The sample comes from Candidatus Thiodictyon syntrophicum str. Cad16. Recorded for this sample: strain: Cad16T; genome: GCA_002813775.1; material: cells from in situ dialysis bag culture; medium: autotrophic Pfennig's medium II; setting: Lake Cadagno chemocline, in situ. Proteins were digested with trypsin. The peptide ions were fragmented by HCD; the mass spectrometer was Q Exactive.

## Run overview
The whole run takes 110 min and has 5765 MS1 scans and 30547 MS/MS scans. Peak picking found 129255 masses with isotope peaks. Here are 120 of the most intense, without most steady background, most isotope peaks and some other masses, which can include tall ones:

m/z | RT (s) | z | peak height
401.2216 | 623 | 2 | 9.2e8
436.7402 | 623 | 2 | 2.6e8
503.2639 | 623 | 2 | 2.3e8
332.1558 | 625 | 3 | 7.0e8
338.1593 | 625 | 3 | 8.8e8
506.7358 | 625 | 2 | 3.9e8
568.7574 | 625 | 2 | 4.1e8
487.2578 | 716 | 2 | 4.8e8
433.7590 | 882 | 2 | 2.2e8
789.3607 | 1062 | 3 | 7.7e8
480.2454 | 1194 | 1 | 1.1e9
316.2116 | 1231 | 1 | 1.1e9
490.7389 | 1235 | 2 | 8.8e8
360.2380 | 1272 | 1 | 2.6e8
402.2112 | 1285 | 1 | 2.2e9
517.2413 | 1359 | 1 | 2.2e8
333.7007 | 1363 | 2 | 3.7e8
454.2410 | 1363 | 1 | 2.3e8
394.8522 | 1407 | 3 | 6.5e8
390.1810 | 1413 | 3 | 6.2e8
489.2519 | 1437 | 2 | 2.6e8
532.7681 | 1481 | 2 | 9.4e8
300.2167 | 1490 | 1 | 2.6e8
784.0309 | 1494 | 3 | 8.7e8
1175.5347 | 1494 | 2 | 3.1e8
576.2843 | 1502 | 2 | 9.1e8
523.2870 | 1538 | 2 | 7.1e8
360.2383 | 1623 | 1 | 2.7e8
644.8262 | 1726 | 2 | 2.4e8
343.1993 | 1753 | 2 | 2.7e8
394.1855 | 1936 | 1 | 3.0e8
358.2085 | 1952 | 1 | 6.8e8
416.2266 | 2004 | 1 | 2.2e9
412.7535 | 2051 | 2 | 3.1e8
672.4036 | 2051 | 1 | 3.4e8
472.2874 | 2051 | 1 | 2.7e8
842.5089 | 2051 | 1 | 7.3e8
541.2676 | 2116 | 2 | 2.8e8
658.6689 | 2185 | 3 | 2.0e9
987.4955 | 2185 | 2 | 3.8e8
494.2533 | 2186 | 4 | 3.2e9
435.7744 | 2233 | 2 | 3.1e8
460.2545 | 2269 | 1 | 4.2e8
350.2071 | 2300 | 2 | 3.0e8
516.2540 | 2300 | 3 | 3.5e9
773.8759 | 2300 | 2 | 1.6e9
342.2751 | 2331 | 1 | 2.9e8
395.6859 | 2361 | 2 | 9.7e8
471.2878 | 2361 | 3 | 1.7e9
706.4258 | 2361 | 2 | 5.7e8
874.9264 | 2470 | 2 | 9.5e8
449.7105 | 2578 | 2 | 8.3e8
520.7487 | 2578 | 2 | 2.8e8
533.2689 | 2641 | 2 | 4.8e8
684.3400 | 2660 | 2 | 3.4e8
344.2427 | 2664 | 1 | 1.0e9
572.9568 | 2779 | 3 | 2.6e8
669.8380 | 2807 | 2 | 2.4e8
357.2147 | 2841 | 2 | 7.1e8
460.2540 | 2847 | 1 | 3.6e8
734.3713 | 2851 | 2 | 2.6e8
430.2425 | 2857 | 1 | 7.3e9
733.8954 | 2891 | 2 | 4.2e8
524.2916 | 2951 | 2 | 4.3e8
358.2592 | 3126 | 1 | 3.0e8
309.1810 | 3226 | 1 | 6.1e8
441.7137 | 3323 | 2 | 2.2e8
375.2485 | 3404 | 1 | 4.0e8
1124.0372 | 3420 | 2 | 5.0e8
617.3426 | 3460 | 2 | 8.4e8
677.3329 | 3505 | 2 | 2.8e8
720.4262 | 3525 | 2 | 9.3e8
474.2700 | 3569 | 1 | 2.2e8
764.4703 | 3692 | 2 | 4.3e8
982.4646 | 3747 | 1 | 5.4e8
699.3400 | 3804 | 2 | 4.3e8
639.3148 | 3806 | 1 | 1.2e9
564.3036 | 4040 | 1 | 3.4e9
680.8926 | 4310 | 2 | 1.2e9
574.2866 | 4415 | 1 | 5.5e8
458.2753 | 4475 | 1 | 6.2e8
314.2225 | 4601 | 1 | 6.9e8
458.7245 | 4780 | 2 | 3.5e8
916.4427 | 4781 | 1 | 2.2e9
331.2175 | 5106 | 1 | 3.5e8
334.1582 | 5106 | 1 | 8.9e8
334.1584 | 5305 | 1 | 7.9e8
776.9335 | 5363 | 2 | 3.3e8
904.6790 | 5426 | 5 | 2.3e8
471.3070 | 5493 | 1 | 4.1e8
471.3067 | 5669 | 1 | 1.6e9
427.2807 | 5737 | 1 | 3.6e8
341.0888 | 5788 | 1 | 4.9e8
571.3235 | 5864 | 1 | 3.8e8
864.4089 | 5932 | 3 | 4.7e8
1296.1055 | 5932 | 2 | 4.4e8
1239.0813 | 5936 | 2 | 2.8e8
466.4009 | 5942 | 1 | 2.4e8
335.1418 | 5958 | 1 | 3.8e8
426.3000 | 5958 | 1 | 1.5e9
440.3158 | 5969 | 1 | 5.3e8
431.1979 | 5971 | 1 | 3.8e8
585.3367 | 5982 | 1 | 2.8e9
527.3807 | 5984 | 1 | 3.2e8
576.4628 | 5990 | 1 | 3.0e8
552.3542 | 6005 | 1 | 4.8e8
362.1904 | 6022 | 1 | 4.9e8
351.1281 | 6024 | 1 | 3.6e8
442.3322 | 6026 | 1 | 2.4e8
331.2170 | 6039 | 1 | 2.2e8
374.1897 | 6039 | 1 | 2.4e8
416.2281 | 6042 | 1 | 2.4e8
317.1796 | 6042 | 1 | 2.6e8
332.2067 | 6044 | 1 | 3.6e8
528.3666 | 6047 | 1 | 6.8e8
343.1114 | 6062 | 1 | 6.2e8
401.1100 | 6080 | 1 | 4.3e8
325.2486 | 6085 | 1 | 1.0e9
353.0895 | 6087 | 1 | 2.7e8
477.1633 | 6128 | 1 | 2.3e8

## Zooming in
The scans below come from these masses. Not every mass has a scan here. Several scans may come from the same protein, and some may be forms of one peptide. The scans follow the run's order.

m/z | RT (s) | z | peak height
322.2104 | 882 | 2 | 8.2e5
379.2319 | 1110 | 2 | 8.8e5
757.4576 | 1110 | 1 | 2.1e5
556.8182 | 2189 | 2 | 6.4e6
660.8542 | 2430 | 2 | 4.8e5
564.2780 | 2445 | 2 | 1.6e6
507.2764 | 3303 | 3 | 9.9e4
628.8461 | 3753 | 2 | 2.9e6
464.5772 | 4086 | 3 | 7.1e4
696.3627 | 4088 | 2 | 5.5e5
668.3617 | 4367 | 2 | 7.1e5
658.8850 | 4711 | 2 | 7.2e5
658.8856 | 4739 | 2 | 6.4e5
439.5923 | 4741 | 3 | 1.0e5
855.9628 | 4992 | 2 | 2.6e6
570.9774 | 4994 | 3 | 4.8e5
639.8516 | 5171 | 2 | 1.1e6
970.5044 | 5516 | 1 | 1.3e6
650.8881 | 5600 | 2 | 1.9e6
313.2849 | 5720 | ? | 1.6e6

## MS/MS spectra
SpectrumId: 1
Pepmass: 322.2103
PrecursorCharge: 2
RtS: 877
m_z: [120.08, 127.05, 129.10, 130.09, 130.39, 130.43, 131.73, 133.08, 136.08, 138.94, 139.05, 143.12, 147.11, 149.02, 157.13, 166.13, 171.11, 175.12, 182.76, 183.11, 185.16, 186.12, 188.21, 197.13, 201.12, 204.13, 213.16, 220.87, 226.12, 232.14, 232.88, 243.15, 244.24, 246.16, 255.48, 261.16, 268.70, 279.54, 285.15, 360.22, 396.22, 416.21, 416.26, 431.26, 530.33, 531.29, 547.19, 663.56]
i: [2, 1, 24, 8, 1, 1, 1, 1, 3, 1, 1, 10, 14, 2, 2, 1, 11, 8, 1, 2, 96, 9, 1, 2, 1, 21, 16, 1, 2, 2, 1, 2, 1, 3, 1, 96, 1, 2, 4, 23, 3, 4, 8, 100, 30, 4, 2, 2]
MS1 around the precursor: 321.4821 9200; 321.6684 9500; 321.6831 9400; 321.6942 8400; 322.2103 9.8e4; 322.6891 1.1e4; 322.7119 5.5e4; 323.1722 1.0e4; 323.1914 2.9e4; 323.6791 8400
Top candidate: LVAVGGK - 0.99
From: Large ribosomal subunit protein uL10 (rplJ, A0A2K8U631, Candidatus Thiodictyon)
Identified fragments:
431.26: y5
185.16: a2
261.16: y3
530.33: y6
129.10: y1-H2O
360.22: y4
204.13: y2
213.16: b2
147.11: y1
171.11: VA internal
143.12: VA-CO internal
186.12: y2-H2O
130.09: y1-NH3
285.15: AVGG internal
243.15: y3-H2O

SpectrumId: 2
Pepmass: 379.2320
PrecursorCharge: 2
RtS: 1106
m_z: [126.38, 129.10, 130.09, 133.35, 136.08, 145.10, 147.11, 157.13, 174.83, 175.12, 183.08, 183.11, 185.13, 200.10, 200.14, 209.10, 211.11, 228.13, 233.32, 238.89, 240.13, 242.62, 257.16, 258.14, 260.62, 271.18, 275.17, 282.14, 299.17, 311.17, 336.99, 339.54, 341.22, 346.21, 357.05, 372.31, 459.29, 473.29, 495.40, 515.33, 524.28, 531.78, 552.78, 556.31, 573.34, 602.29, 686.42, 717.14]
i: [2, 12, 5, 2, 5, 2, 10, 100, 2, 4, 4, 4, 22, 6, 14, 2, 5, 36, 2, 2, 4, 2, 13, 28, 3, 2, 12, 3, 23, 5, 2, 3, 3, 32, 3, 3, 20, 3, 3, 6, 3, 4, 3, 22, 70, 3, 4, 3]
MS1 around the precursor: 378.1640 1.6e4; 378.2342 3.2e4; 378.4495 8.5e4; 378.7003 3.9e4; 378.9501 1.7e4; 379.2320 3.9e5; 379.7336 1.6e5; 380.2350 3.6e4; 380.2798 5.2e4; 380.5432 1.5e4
Top candidate: ALNLAQK - 0.99
From: Large ribosomal subunit protein uL10 (rplJ, A0A2K8U631, Candidatus Thiodictyon)
Identified fragments:
157.13: a2
573.34: y5
228.13: LN internal
346.21: y3
258.14: y2-NH3
299.17: b3
556.31: y5-NH3
185.13: b2
459.29: y4
200.14: LN-CO internal
257.16: y2-H2O
275.17: y2
129.10: y1-H2O
147.11: y1
200.10: AQ internal
130.09: y1-NH3
686.42: y6
282.14: b3-NH3
341.22: LNL internal
271.18: a3

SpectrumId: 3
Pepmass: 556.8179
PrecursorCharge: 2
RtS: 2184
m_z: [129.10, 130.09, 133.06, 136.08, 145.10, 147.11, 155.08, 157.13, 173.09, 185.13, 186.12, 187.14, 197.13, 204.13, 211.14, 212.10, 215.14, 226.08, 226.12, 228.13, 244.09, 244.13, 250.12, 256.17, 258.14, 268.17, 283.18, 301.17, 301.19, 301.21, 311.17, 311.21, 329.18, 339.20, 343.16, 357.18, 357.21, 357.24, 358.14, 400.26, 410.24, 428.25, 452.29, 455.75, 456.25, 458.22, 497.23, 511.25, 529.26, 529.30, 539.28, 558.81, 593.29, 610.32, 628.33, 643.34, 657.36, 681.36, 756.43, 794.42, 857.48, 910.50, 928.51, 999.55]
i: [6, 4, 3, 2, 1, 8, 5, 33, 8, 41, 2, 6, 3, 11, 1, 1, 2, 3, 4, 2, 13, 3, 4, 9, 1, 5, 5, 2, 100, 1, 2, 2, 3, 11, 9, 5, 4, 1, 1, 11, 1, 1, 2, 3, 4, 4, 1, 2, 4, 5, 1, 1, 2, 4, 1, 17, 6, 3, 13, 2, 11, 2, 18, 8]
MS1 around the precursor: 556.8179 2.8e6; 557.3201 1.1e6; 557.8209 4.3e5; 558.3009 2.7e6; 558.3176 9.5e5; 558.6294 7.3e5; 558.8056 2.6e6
Top candidate: LAATINEVPGK - 0.99
From: Large ribosomal subunit protein uL10 (rplJ, A0A2K8U631, Candidatus Thiodictyon)
Identified fragments:
301.19: y3
185.13: b2
157.13: a2
928.51: y9
643.34: y6
756.43: y7
244.09: NE internal
400.26: y4
204.13: y2
857.48: y8
339.20: b4-H2O
343.16: NEV internal
256.17: b3
147.11: y1
173.09: AT internal
999.55: y10
129.10: y1-H2O
187.14: TI-CO internal
283.18: y3-H2O
529.30: y5
357.18: INE internal
155.08: PG internal
357.21: b4
130.09: y1-NH3
458.22: TINE internal
226.12: AAT-H2O internal
455.75: y9-H2O^2
226.08: NE-H2O internal
329.18: TIN internal
244.13: AAT internal
197.13: VP internal
910.50: y9-H2O
452.29: b5-H2O
186.12: y2-H2O
228.13: IN internal
215.14: TI internal
311.17: TIN-H2O internal
145.10: AT-CO internal

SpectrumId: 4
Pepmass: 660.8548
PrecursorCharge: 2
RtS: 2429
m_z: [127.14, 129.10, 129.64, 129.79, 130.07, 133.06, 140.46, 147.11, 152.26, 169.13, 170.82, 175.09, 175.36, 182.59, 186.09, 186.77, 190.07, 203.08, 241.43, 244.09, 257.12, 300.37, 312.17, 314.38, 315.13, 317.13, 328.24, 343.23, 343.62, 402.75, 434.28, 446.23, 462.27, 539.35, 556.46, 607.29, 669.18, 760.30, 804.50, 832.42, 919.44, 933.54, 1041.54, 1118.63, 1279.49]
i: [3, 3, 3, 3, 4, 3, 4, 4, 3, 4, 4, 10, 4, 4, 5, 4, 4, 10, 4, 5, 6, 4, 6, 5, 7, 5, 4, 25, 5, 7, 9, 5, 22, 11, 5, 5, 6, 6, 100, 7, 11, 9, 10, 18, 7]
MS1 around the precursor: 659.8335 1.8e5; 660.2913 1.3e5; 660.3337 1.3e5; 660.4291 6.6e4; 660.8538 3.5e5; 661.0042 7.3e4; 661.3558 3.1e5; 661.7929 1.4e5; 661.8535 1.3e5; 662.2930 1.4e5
Top candidate: MAGGAEPPAPVPVK - 0.99
From: Uncharacterized protein (THSYN_31485, A0A2K8UIQ3, Candidatus Thiodictyon)
Identified fragments:
804.50: y8
343.23: y3
462.27: PPAPV internal
539.35: y5
203.08: b2
175.09: a2
933.54: y9
402.75: y8^2
315.13: GGAE internal
257.12: AGGA internal
186.09: AGG internal
317.13: b4
147.11: y1
129.10: y1-H2O

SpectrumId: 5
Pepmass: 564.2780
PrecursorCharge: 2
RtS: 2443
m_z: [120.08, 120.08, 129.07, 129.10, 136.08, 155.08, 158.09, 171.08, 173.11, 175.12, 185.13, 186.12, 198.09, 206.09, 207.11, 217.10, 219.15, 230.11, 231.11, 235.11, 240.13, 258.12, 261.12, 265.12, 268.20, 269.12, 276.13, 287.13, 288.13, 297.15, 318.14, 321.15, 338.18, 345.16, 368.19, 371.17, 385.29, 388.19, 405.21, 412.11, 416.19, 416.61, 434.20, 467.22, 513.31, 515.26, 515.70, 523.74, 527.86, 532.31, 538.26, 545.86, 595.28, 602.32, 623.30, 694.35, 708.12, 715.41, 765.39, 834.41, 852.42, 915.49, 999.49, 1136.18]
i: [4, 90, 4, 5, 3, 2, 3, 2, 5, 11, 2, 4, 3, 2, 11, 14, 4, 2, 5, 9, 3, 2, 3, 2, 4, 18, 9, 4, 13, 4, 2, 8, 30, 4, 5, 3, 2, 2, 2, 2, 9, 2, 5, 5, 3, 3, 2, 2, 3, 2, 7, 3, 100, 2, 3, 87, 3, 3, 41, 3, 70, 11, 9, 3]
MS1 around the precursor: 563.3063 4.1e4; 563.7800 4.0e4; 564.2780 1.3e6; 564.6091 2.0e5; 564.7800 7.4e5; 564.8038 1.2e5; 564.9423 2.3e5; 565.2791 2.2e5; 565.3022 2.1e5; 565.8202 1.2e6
Top candidate: GAFSAVGAEYR - 0.99
From: Large ribosomal subunit protein uL10 (rplJ, A0A2K8U631, Candidatus Thiodictyon)
Identified fragments:
595.28: y5
120.08: immonium F
694.35: y6
852.42: y8
765.39: y7
338.18: y2
217.10: FS-H2O internal
175.12: y1
207.11: FS-CO internal
235.11: FS internal
276.13: b3
416.19: b5-H2O
999.49: y9
321.15: y2-NH3
538.26: y4
467.22: y3
434.20: b5
345.16: b4-H2O
129.07: b2
158.09: y1-NH3
136.08: immonium Y
834.41: y8-H2O
515.26: b6-H2O
405.21: FSAV internal
258.12: b3-H2O

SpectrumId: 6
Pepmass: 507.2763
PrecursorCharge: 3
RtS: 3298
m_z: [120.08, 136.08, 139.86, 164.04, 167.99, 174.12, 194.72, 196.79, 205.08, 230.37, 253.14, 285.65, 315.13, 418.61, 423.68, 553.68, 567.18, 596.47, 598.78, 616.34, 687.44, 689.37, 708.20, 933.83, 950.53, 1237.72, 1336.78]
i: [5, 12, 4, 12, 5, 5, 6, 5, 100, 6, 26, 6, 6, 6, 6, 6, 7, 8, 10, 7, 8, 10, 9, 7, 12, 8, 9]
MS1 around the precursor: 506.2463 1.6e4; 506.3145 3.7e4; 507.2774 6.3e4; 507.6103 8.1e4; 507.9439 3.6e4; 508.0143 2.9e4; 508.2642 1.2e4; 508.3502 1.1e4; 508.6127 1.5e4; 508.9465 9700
Top candidate: AAGAEGILEYELRK - 0.60
From: ATP phosphoribosyltransferase (hisG, A0A2K8U7L2, Candidatus Thiodictyon), if the peptide is right
Identified fragments:
136.08: immonium Y
950.53: y7
689.37: y12^2
616.34: y10-H2O^2

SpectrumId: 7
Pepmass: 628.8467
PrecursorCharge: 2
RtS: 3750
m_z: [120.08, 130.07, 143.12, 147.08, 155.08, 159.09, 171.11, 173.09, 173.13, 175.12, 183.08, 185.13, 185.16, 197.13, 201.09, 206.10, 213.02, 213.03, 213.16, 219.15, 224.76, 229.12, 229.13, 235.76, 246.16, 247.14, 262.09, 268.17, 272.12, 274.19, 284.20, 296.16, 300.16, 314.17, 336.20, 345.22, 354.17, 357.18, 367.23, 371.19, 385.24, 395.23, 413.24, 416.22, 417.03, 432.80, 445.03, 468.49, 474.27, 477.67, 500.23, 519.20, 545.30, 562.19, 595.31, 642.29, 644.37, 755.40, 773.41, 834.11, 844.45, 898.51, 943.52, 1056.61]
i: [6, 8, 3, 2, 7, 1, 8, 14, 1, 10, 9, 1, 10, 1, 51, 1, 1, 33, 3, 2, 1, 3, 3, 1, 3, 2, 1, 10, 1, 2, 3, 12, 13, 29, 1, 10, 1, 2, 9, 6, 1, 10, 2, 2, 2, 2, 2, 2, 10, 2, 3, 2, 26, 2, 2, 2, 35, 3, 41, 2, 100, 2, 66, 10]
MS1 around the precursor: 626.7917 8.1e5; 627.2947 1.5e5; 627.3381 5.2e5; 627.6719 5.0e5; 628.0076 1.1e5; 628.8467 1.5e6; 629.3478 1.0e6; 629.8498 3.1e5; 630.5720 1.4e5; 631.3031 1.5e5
Top candidate: EAIVAEVAEVAR - 0.99
From: Large ribosomal subunit protein uL10 (rplJ, A0A2K8U631, Candidatus Thiodictyon)
Identified fragments:
844.45: y8
943.52: y9
201.09: b2
773.41: y7
644.37: y6
314.17: b3
545.30: y5
173.09: a2
300.16: VAE internal
296.16: b3-H2O
474.27: y4
1056.61: y10
185.16: IV-CO internal
395.23: b4-H2O
345.22: y3
175.12: y1
183.08: b2-H2O
171.11: VA internal
371.19: AEVA internal
213.16: IV internal
143.12: VA-CO internal
229.12: EV internal
229.13: y2-NH3
755.40: y7-H2O
284.20: AIV internal
246.16: y2
413.24: b4
595.31: b6-H2O
385.24: a4
185.13: AI internal

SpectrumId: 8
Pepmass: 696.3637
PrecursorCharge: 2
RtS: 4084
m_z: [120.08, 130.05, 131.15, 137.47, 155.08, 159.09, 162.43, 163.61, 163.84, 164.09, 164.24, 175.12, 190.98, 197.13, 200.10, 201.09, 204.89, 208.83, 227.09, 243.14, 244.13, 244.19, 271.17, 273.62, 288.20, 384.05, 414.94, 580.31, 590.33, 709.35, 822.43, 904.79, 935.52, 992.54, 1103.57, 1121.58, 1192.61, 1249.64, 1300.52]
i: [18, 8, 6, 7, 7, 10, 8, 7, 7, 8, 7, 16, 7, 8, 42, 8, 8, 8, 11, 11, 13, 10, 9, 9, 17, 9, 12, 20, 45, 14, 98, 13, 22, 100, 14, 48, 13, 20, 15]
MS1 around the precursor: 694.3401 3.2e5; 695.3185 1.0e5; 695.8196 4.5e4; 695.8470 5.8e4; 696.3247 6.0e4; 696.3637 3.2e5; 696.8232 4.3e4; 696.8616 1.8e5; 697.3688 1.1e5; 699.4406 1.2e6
Top candidate: AAGAEGILEYELR - 0.99
From: ATP phosphoribosyltransferase (hisG, A0A2K8U7L2, Candidatus Thiodictyon)
Identified fragments:
992.54: y8
822.43: y6
1121.58: y9
200.10: b3
935.52: y7
580.31: y4
1249.64: y11
288.20: y2
175.12: y1
709.35: y5
1103.57: y9-H2O
1192.61: y10
271.17: y2-NH3
201.09: AE internal

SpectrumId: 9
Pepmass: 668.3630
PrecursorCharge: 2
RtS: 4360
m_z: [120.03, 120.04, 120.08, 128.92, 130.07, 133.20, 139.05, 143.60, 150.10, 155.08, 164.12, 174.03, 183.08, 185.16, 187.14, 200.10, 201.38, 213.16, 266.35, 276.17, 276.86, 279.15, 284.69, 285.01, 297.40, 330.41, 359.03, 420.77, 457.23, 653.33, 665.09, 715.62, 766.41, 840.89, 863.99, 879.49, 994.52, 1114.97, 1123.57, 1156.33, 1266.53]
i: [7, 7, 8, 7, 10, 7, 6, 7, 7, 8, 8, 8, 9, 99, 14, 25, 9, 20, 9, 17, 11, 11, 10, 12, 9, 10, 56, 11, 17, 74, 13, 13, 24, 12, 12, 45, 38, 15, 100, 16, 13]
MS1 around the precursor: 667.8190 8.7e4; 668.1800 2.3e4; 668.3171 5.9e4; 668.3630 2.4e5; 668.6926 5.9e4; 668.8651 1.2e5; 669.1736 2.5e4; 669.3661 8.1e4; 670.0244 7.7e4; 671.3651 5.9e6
Top candidate: IVEDLLFTETR - 0.99
From: ATP phosphoribosyltransferase (hisG, A0A2K8U7L2, Candidatus Thiodictyon)
Identified fragments:
1123.57: y9
185.16: a2
653.33: y5
879.49: y7
994.52: y8
766.41: y6
213.16: b2
457.23: b4
276.17: y2
120.08: immonium F

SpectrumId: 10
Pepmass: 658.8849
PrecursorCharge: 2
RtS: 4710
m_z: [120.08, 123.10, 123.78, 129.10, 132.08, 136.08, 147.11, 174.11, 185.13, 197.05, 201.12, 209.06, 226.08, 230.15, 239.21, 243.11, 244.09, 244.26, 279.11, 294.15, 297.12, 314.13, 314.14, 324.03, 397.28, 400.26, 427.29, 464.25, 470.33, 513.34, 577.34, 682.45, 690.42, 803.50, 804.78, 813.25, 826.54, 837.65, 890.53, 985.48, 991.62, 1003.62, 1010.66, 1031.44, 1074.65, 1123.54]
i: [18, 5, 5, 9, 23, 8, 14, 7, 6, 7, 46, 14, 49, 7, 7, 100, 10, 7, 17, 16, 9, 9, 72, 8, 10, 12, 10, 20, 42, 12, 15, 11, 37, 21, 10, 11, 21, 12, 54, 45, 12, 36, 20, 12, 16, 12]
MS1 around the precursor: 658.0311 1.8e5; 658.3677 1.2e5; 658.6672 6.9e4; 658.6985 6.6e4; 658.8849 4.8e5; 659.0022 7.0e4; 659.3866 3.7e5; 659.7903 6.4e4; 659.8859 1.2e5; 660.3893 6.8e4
Top candidate: NQALSLLLAVM(+15.99)K - 0.99
From: Large ribosomal subunit protein uL10 (rplJ, A0A2K8U631, Candidatus Thiodictyon)
Identified fragments:
243.11: b2
314.14: b3
890.53: y8
226.08: b2-NH3
201.12: LS internal
690.42: y6
1003.62: y9
826.54: y8-CH4SO
803.50: y7
464.25: y4
1010.66: y10-CH4SO
1074.65: y10
294.15: y2
577.34: y5
147.11: y1
400.26: y4-CH4SO
513.34: y5-CH4SO
427.29: LSLL internal
397.28: LLAV internal
129.10: y1-H2O
297.12: b3-NH3
230.15: y2-CH4SO
185.13: AL internal

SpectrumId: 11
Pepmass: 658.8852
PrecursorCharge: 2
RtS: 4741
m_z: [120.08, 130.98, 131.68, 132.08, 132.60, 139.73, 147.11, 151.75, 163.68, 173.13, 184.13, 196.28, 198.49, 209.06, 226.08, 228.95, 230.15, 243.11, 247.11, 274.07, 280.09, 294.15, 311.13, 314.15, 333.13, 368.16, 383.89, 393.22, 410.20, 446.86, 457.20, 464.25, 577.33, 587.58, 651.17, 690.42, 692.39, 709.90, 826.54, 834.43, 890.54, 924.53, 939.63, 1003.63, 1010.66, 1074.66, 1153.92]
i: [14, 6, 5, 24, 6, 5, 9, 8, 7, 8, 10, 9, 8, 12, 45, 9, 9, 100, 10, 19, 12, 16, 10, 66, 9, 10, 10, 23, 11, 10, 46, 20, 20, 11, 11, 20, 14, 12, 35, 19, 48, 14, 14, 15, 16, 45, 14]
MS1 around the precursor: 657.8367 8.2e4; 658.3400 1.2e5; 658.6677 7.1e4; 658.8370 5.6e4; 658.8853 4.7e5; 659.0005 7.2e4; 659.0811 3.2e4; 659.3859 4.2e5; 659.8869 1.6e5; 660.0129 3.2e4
Same precursor as scan 10. The peaks in common include that scan's y1, y2, y4, y5, y6, y8, y9 and y10.
Top candidate: NQALSLLLAVM(+15.99)K - 0.99
From: Large ribosomal subunit protein uL10 (rplJ, A0A2K8U631, Candidatus Thiodictyon)
Identified fragments:
243.11: b2
314.15: b3
890.54: y8
1074.66: y10
226.08: b2-NH3
826.54: y8-CH4SO
393.22: y3
577.33: y5
690.42: y6
464.25: y4
1010.66: y10-CH4SO
294.15: y2
1003.63: y9
410.20: b4-NH3
247.11: VM(+15.99) internal
230.15: y2-CH4SO
147.11: y1

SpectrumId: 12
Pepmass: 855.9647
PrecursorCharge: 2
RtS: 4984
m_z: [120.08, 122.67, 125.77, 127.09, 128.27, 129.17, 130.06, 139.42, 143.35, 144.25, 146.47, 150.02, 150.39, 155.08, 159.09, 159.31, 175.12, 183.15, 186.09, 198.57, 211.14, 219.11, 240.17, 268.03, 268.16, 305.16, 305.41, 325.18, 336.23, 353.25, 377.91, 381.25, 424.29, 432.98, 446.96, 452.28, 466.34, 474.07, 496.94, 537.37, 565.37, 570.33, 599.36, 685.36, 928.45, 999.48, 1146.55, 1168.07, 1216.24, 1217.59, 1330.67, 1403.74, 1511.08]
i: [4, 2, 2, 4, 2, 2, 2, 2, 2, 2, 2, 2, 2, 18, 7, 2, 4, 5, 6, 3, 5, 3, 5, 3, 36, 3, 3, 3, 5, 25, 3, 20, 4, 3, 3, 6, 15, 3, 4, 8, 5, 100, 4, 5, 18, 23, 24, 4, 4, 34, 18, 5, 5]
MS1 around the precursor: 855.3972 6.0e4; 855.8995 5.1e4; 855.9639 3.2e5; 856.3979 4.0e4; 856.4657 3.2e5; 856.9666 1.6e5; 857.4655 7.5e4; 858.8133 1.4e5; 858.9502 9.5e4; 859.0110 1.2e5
Top candidate: GPLILAFANEDPGAVAR - 0.99
From: Large ribosomal subunit protein uL10 (rplJ, A0A2K8U631, Candidatus Thiodictyon)
Identified fragments:
570.33: y6
268.16: b3
1217.59: y12
353.25: a4
1146.55: y11
999.48: y10
381.25: b4
155.08: b2
928.45: y9
1330.67: y13
537.37: a6
186.09: AN internal
211.14: PL internal
240.17: a3
183.15: PL-CO internal
685.36: y7
565.37: b6
127.09: a2
175.12: y1
120.08: immonium F
325.18: PGAV internal
219.11: AF internal

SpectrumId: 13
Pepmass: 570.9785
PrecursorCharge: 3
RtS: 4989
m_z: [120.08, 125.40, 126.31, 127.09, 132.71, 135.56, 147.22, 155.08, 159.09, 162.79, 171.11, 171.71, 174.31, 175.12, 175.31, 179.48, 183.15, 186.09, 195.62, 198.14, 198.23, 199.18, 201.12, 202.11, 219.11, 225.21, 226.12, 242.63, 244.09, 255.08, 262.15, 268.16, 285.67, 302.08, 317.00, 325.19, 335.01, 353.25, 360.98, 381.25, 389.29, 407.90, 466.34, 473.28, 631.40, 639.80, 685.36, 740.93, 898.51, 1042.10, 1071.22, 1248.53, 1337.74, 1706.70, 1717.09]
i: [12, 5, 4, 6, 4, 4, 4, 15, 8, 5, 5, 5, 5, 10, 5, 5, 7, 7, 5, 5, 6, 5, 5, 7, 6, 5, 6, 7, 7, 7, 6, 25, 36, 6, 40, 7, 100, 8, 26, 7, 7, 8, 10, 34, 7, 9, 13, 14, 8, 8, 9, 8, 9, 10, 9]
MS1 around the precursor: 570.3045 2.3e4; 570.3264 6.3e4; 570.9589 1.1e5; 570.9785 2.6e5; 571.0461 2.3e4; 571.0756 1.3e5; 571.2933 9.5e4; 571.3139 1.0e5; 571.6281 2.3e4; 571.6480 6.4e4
Same neutral mass as scan 12, at another charge and at about the same time. The peaks in common include that scan's b2, b3, b4, y1 and y7.
Top candidate: GPLILAFANEDPGAVAR - 0.90
From: Large ribosomal subunit protein uL10 (rplJ, A0A2K8U631, Candidatus Thiodictyon)
Identified fragments:
285.67: y6^2
473.28: y5
268.16: b3
155.08: b2
685.36: y7
120.08: immonium F
175.12: y1
353.25: a4
381.25: b4
325.19: PGAV internal
127.09: a2
226.12: PGA internal

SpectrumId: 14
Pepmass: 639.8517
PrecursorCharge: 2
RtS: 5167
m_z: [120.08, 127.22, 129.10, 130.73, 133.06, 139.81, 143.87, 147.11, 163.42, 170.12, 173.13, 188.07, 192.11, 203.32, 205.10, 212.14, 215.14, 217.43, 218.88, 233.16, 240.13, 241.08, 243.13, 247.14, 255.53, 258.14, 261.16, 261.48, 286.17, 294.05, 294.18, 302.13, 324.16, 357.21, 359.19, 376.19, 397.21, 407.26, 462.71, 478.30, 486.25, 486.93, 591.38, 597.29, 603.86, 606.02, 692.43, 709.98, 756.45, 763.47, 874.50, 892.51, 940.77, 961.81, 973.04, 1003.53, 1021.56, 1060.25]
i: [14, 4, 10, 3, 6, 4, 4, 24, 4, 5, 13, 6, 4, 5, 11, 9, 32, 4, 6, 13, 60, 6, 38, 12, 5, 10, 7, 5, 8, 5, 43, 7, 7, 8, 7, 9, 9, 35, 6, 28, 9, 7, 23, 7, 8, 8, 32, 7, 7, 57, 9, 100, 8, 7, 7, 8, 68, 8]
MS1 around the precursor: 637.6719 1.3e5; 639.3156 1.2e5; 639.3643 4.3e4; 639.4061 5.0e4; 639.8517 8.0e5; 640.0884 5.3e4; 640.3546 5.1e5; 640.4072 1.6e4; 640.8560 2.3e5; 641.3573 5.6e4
Top candidate: GSLEEATLALFK - 0.99
From: ATP phosphoribosyltransferase (hisG, A0A2K8U7L2, Candidatus Thiodictyon)
Identified fragments:
892.51: y8
1021.56: y9
240.13: b3-H2O
763.47: y7
294.18: y2
243.13: LE internal
407.26: y3
215.14: TL internal
692.43: y6
478.30: y4
147.11: y1
591.38: y5
120.08: immonium F
233.16: LF-CO internal
129.10: y1-H2O
258.14: b3
874.50: y8-H2O
286.17: ATL internal
1003.53: y9-H2O
357.21: ATLA internal
302.13: EAT internal
261.16: LF internal

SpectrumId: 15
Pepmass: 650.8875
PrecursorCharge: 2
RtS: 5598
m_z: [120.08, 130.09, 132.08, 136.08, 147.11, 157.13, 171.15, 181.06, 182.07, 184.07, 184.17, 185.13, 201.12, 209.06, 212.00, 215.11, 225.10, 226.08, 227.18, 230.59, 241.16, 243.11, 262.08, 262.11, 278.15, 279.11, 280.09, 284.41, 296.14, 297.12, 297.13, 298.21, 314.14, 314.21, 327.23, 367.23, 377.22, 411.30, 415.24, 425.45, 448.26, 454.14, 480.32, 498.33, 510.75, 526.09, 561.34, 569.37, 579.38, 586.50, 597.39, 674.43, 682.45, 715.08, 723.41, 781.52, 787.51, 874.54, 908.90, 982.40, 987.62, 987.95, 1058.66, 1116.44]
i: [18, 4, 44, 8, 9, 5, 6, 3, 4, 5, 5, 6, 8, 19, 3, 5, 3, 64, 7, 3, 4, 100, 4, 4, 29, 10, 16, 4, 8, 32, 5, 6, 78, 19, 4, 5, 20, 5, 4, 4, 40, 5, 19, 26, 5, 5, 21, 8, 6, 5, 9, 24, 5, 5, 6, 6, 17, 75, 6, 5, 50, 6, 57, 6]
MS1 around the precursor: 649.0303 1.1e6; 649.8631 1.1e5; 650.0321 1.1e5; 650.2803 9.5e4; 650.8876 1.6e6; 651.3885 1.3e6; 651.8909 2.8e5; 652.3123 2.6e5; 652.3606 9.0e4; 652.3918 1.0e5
Against scan 10, the neutral mass is about 15.99 Da lighter. The peaks in common include that scan's b2, b3 and y1. Shifted by that mass: that scan's y2 to 278.15, y4 to 448.26, y5 to 561.34, y6 to 674.43, y7 to 787.51.
Top candidate: NQALSLLLAVMK - 0.99
From: Large ribosomal subunit protein uL10 (rplJ, A0A2K8U631, Candidatus Thiodictyon)
Identified fragments:
243.11: b2
314.14: b3
874.54: y8
226.08: b2-NH3
1058.66: y10
987.62: y9
448.26: y4
297.12: b3-NH3
278.15: y2
674.43: y6
561.34: y5
377.22: y3
314.21: LSL internal
787.51: y7
147.11: y1
201.12: LS internal
296.14: b3-H2O
227.18: LL internal
298.21: LLA internal
185.13: AL internal
723.41: b7-NH3
157.13: AL-CO internal
411.30: LLLA internal
215.11: a2
415.24: LAVM internal
130.09: y1-NH3
225.10: b2-H2O

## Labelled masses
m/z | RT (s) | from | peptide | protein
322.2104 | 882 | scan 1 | LVAVGGK | rplJ
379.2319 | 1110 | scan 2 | ALNLAQK | rplJ
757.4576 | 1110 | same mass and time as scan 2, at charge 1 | ALNLAQK | rplJ
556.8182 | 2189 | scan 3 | LAATINEVPGK | rplJ
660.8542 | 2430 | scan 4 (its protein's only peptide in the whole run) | MAGGAEPPAPVPVK | Uncharacterized protein (A0A2K8UIQ3) (rests on one peptide)
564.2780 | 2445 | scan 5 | GAFSAVGAEYR | rplJ
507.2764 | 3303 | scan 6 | AAGAEGILEYELRK (uncertain) | hisG, if the peptide is right
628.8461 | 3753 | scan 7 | EAIVAEVAEVAR | rplJ
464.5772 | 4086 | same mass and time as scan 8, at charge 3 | AAGAEGILEYELR | hisG
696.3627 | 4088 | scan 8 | AAGAEGILEYELR | hisG
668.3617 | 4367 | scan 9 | IVEDLLFTETR | hisG
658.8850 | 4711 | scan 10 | NQALSLLLAVM(+15.99)K | rplJ
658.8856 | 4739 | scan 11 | NQALSLLLAVM(+15.99)K | rplJ
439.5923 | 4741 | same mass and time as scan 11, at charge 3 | NQALSLLLAVM(+15.99)K | rplJ
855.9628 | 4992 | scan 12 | GPLILAFANEDPGAVAR | rplJ
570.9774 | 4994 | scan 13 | GPLILAFANEDPGAVAR | rplJ
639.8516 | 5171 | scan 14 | GSLEEATLALFK | hisG
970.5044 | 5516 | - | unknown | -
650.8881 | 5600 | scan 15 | NQALSLLLAVMK | rplJ
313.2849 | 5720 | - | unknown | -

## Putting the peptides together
- Scans 1, 2, 3, 5, 7, 10, 11, 12, 13 and 15: 7 peptides of Large ribosomal subunit protein uL10 (rplJ, A0A2K8U631, Candidatus Thiodictyon). These scans cover residues 2-31, 78-94, 110-116, 133-144 and 150-160 of its 175 residues.
- Scans 8, 9 and 14: 3 peptides of ATP phosphoribosyltransferase (hisG, A0A2K8U7L2, Candidatus Thiodictyon). These scans cover residues 11-22, 176-186 and 275-287 of its 290 residues. Scan 6 may belong here too.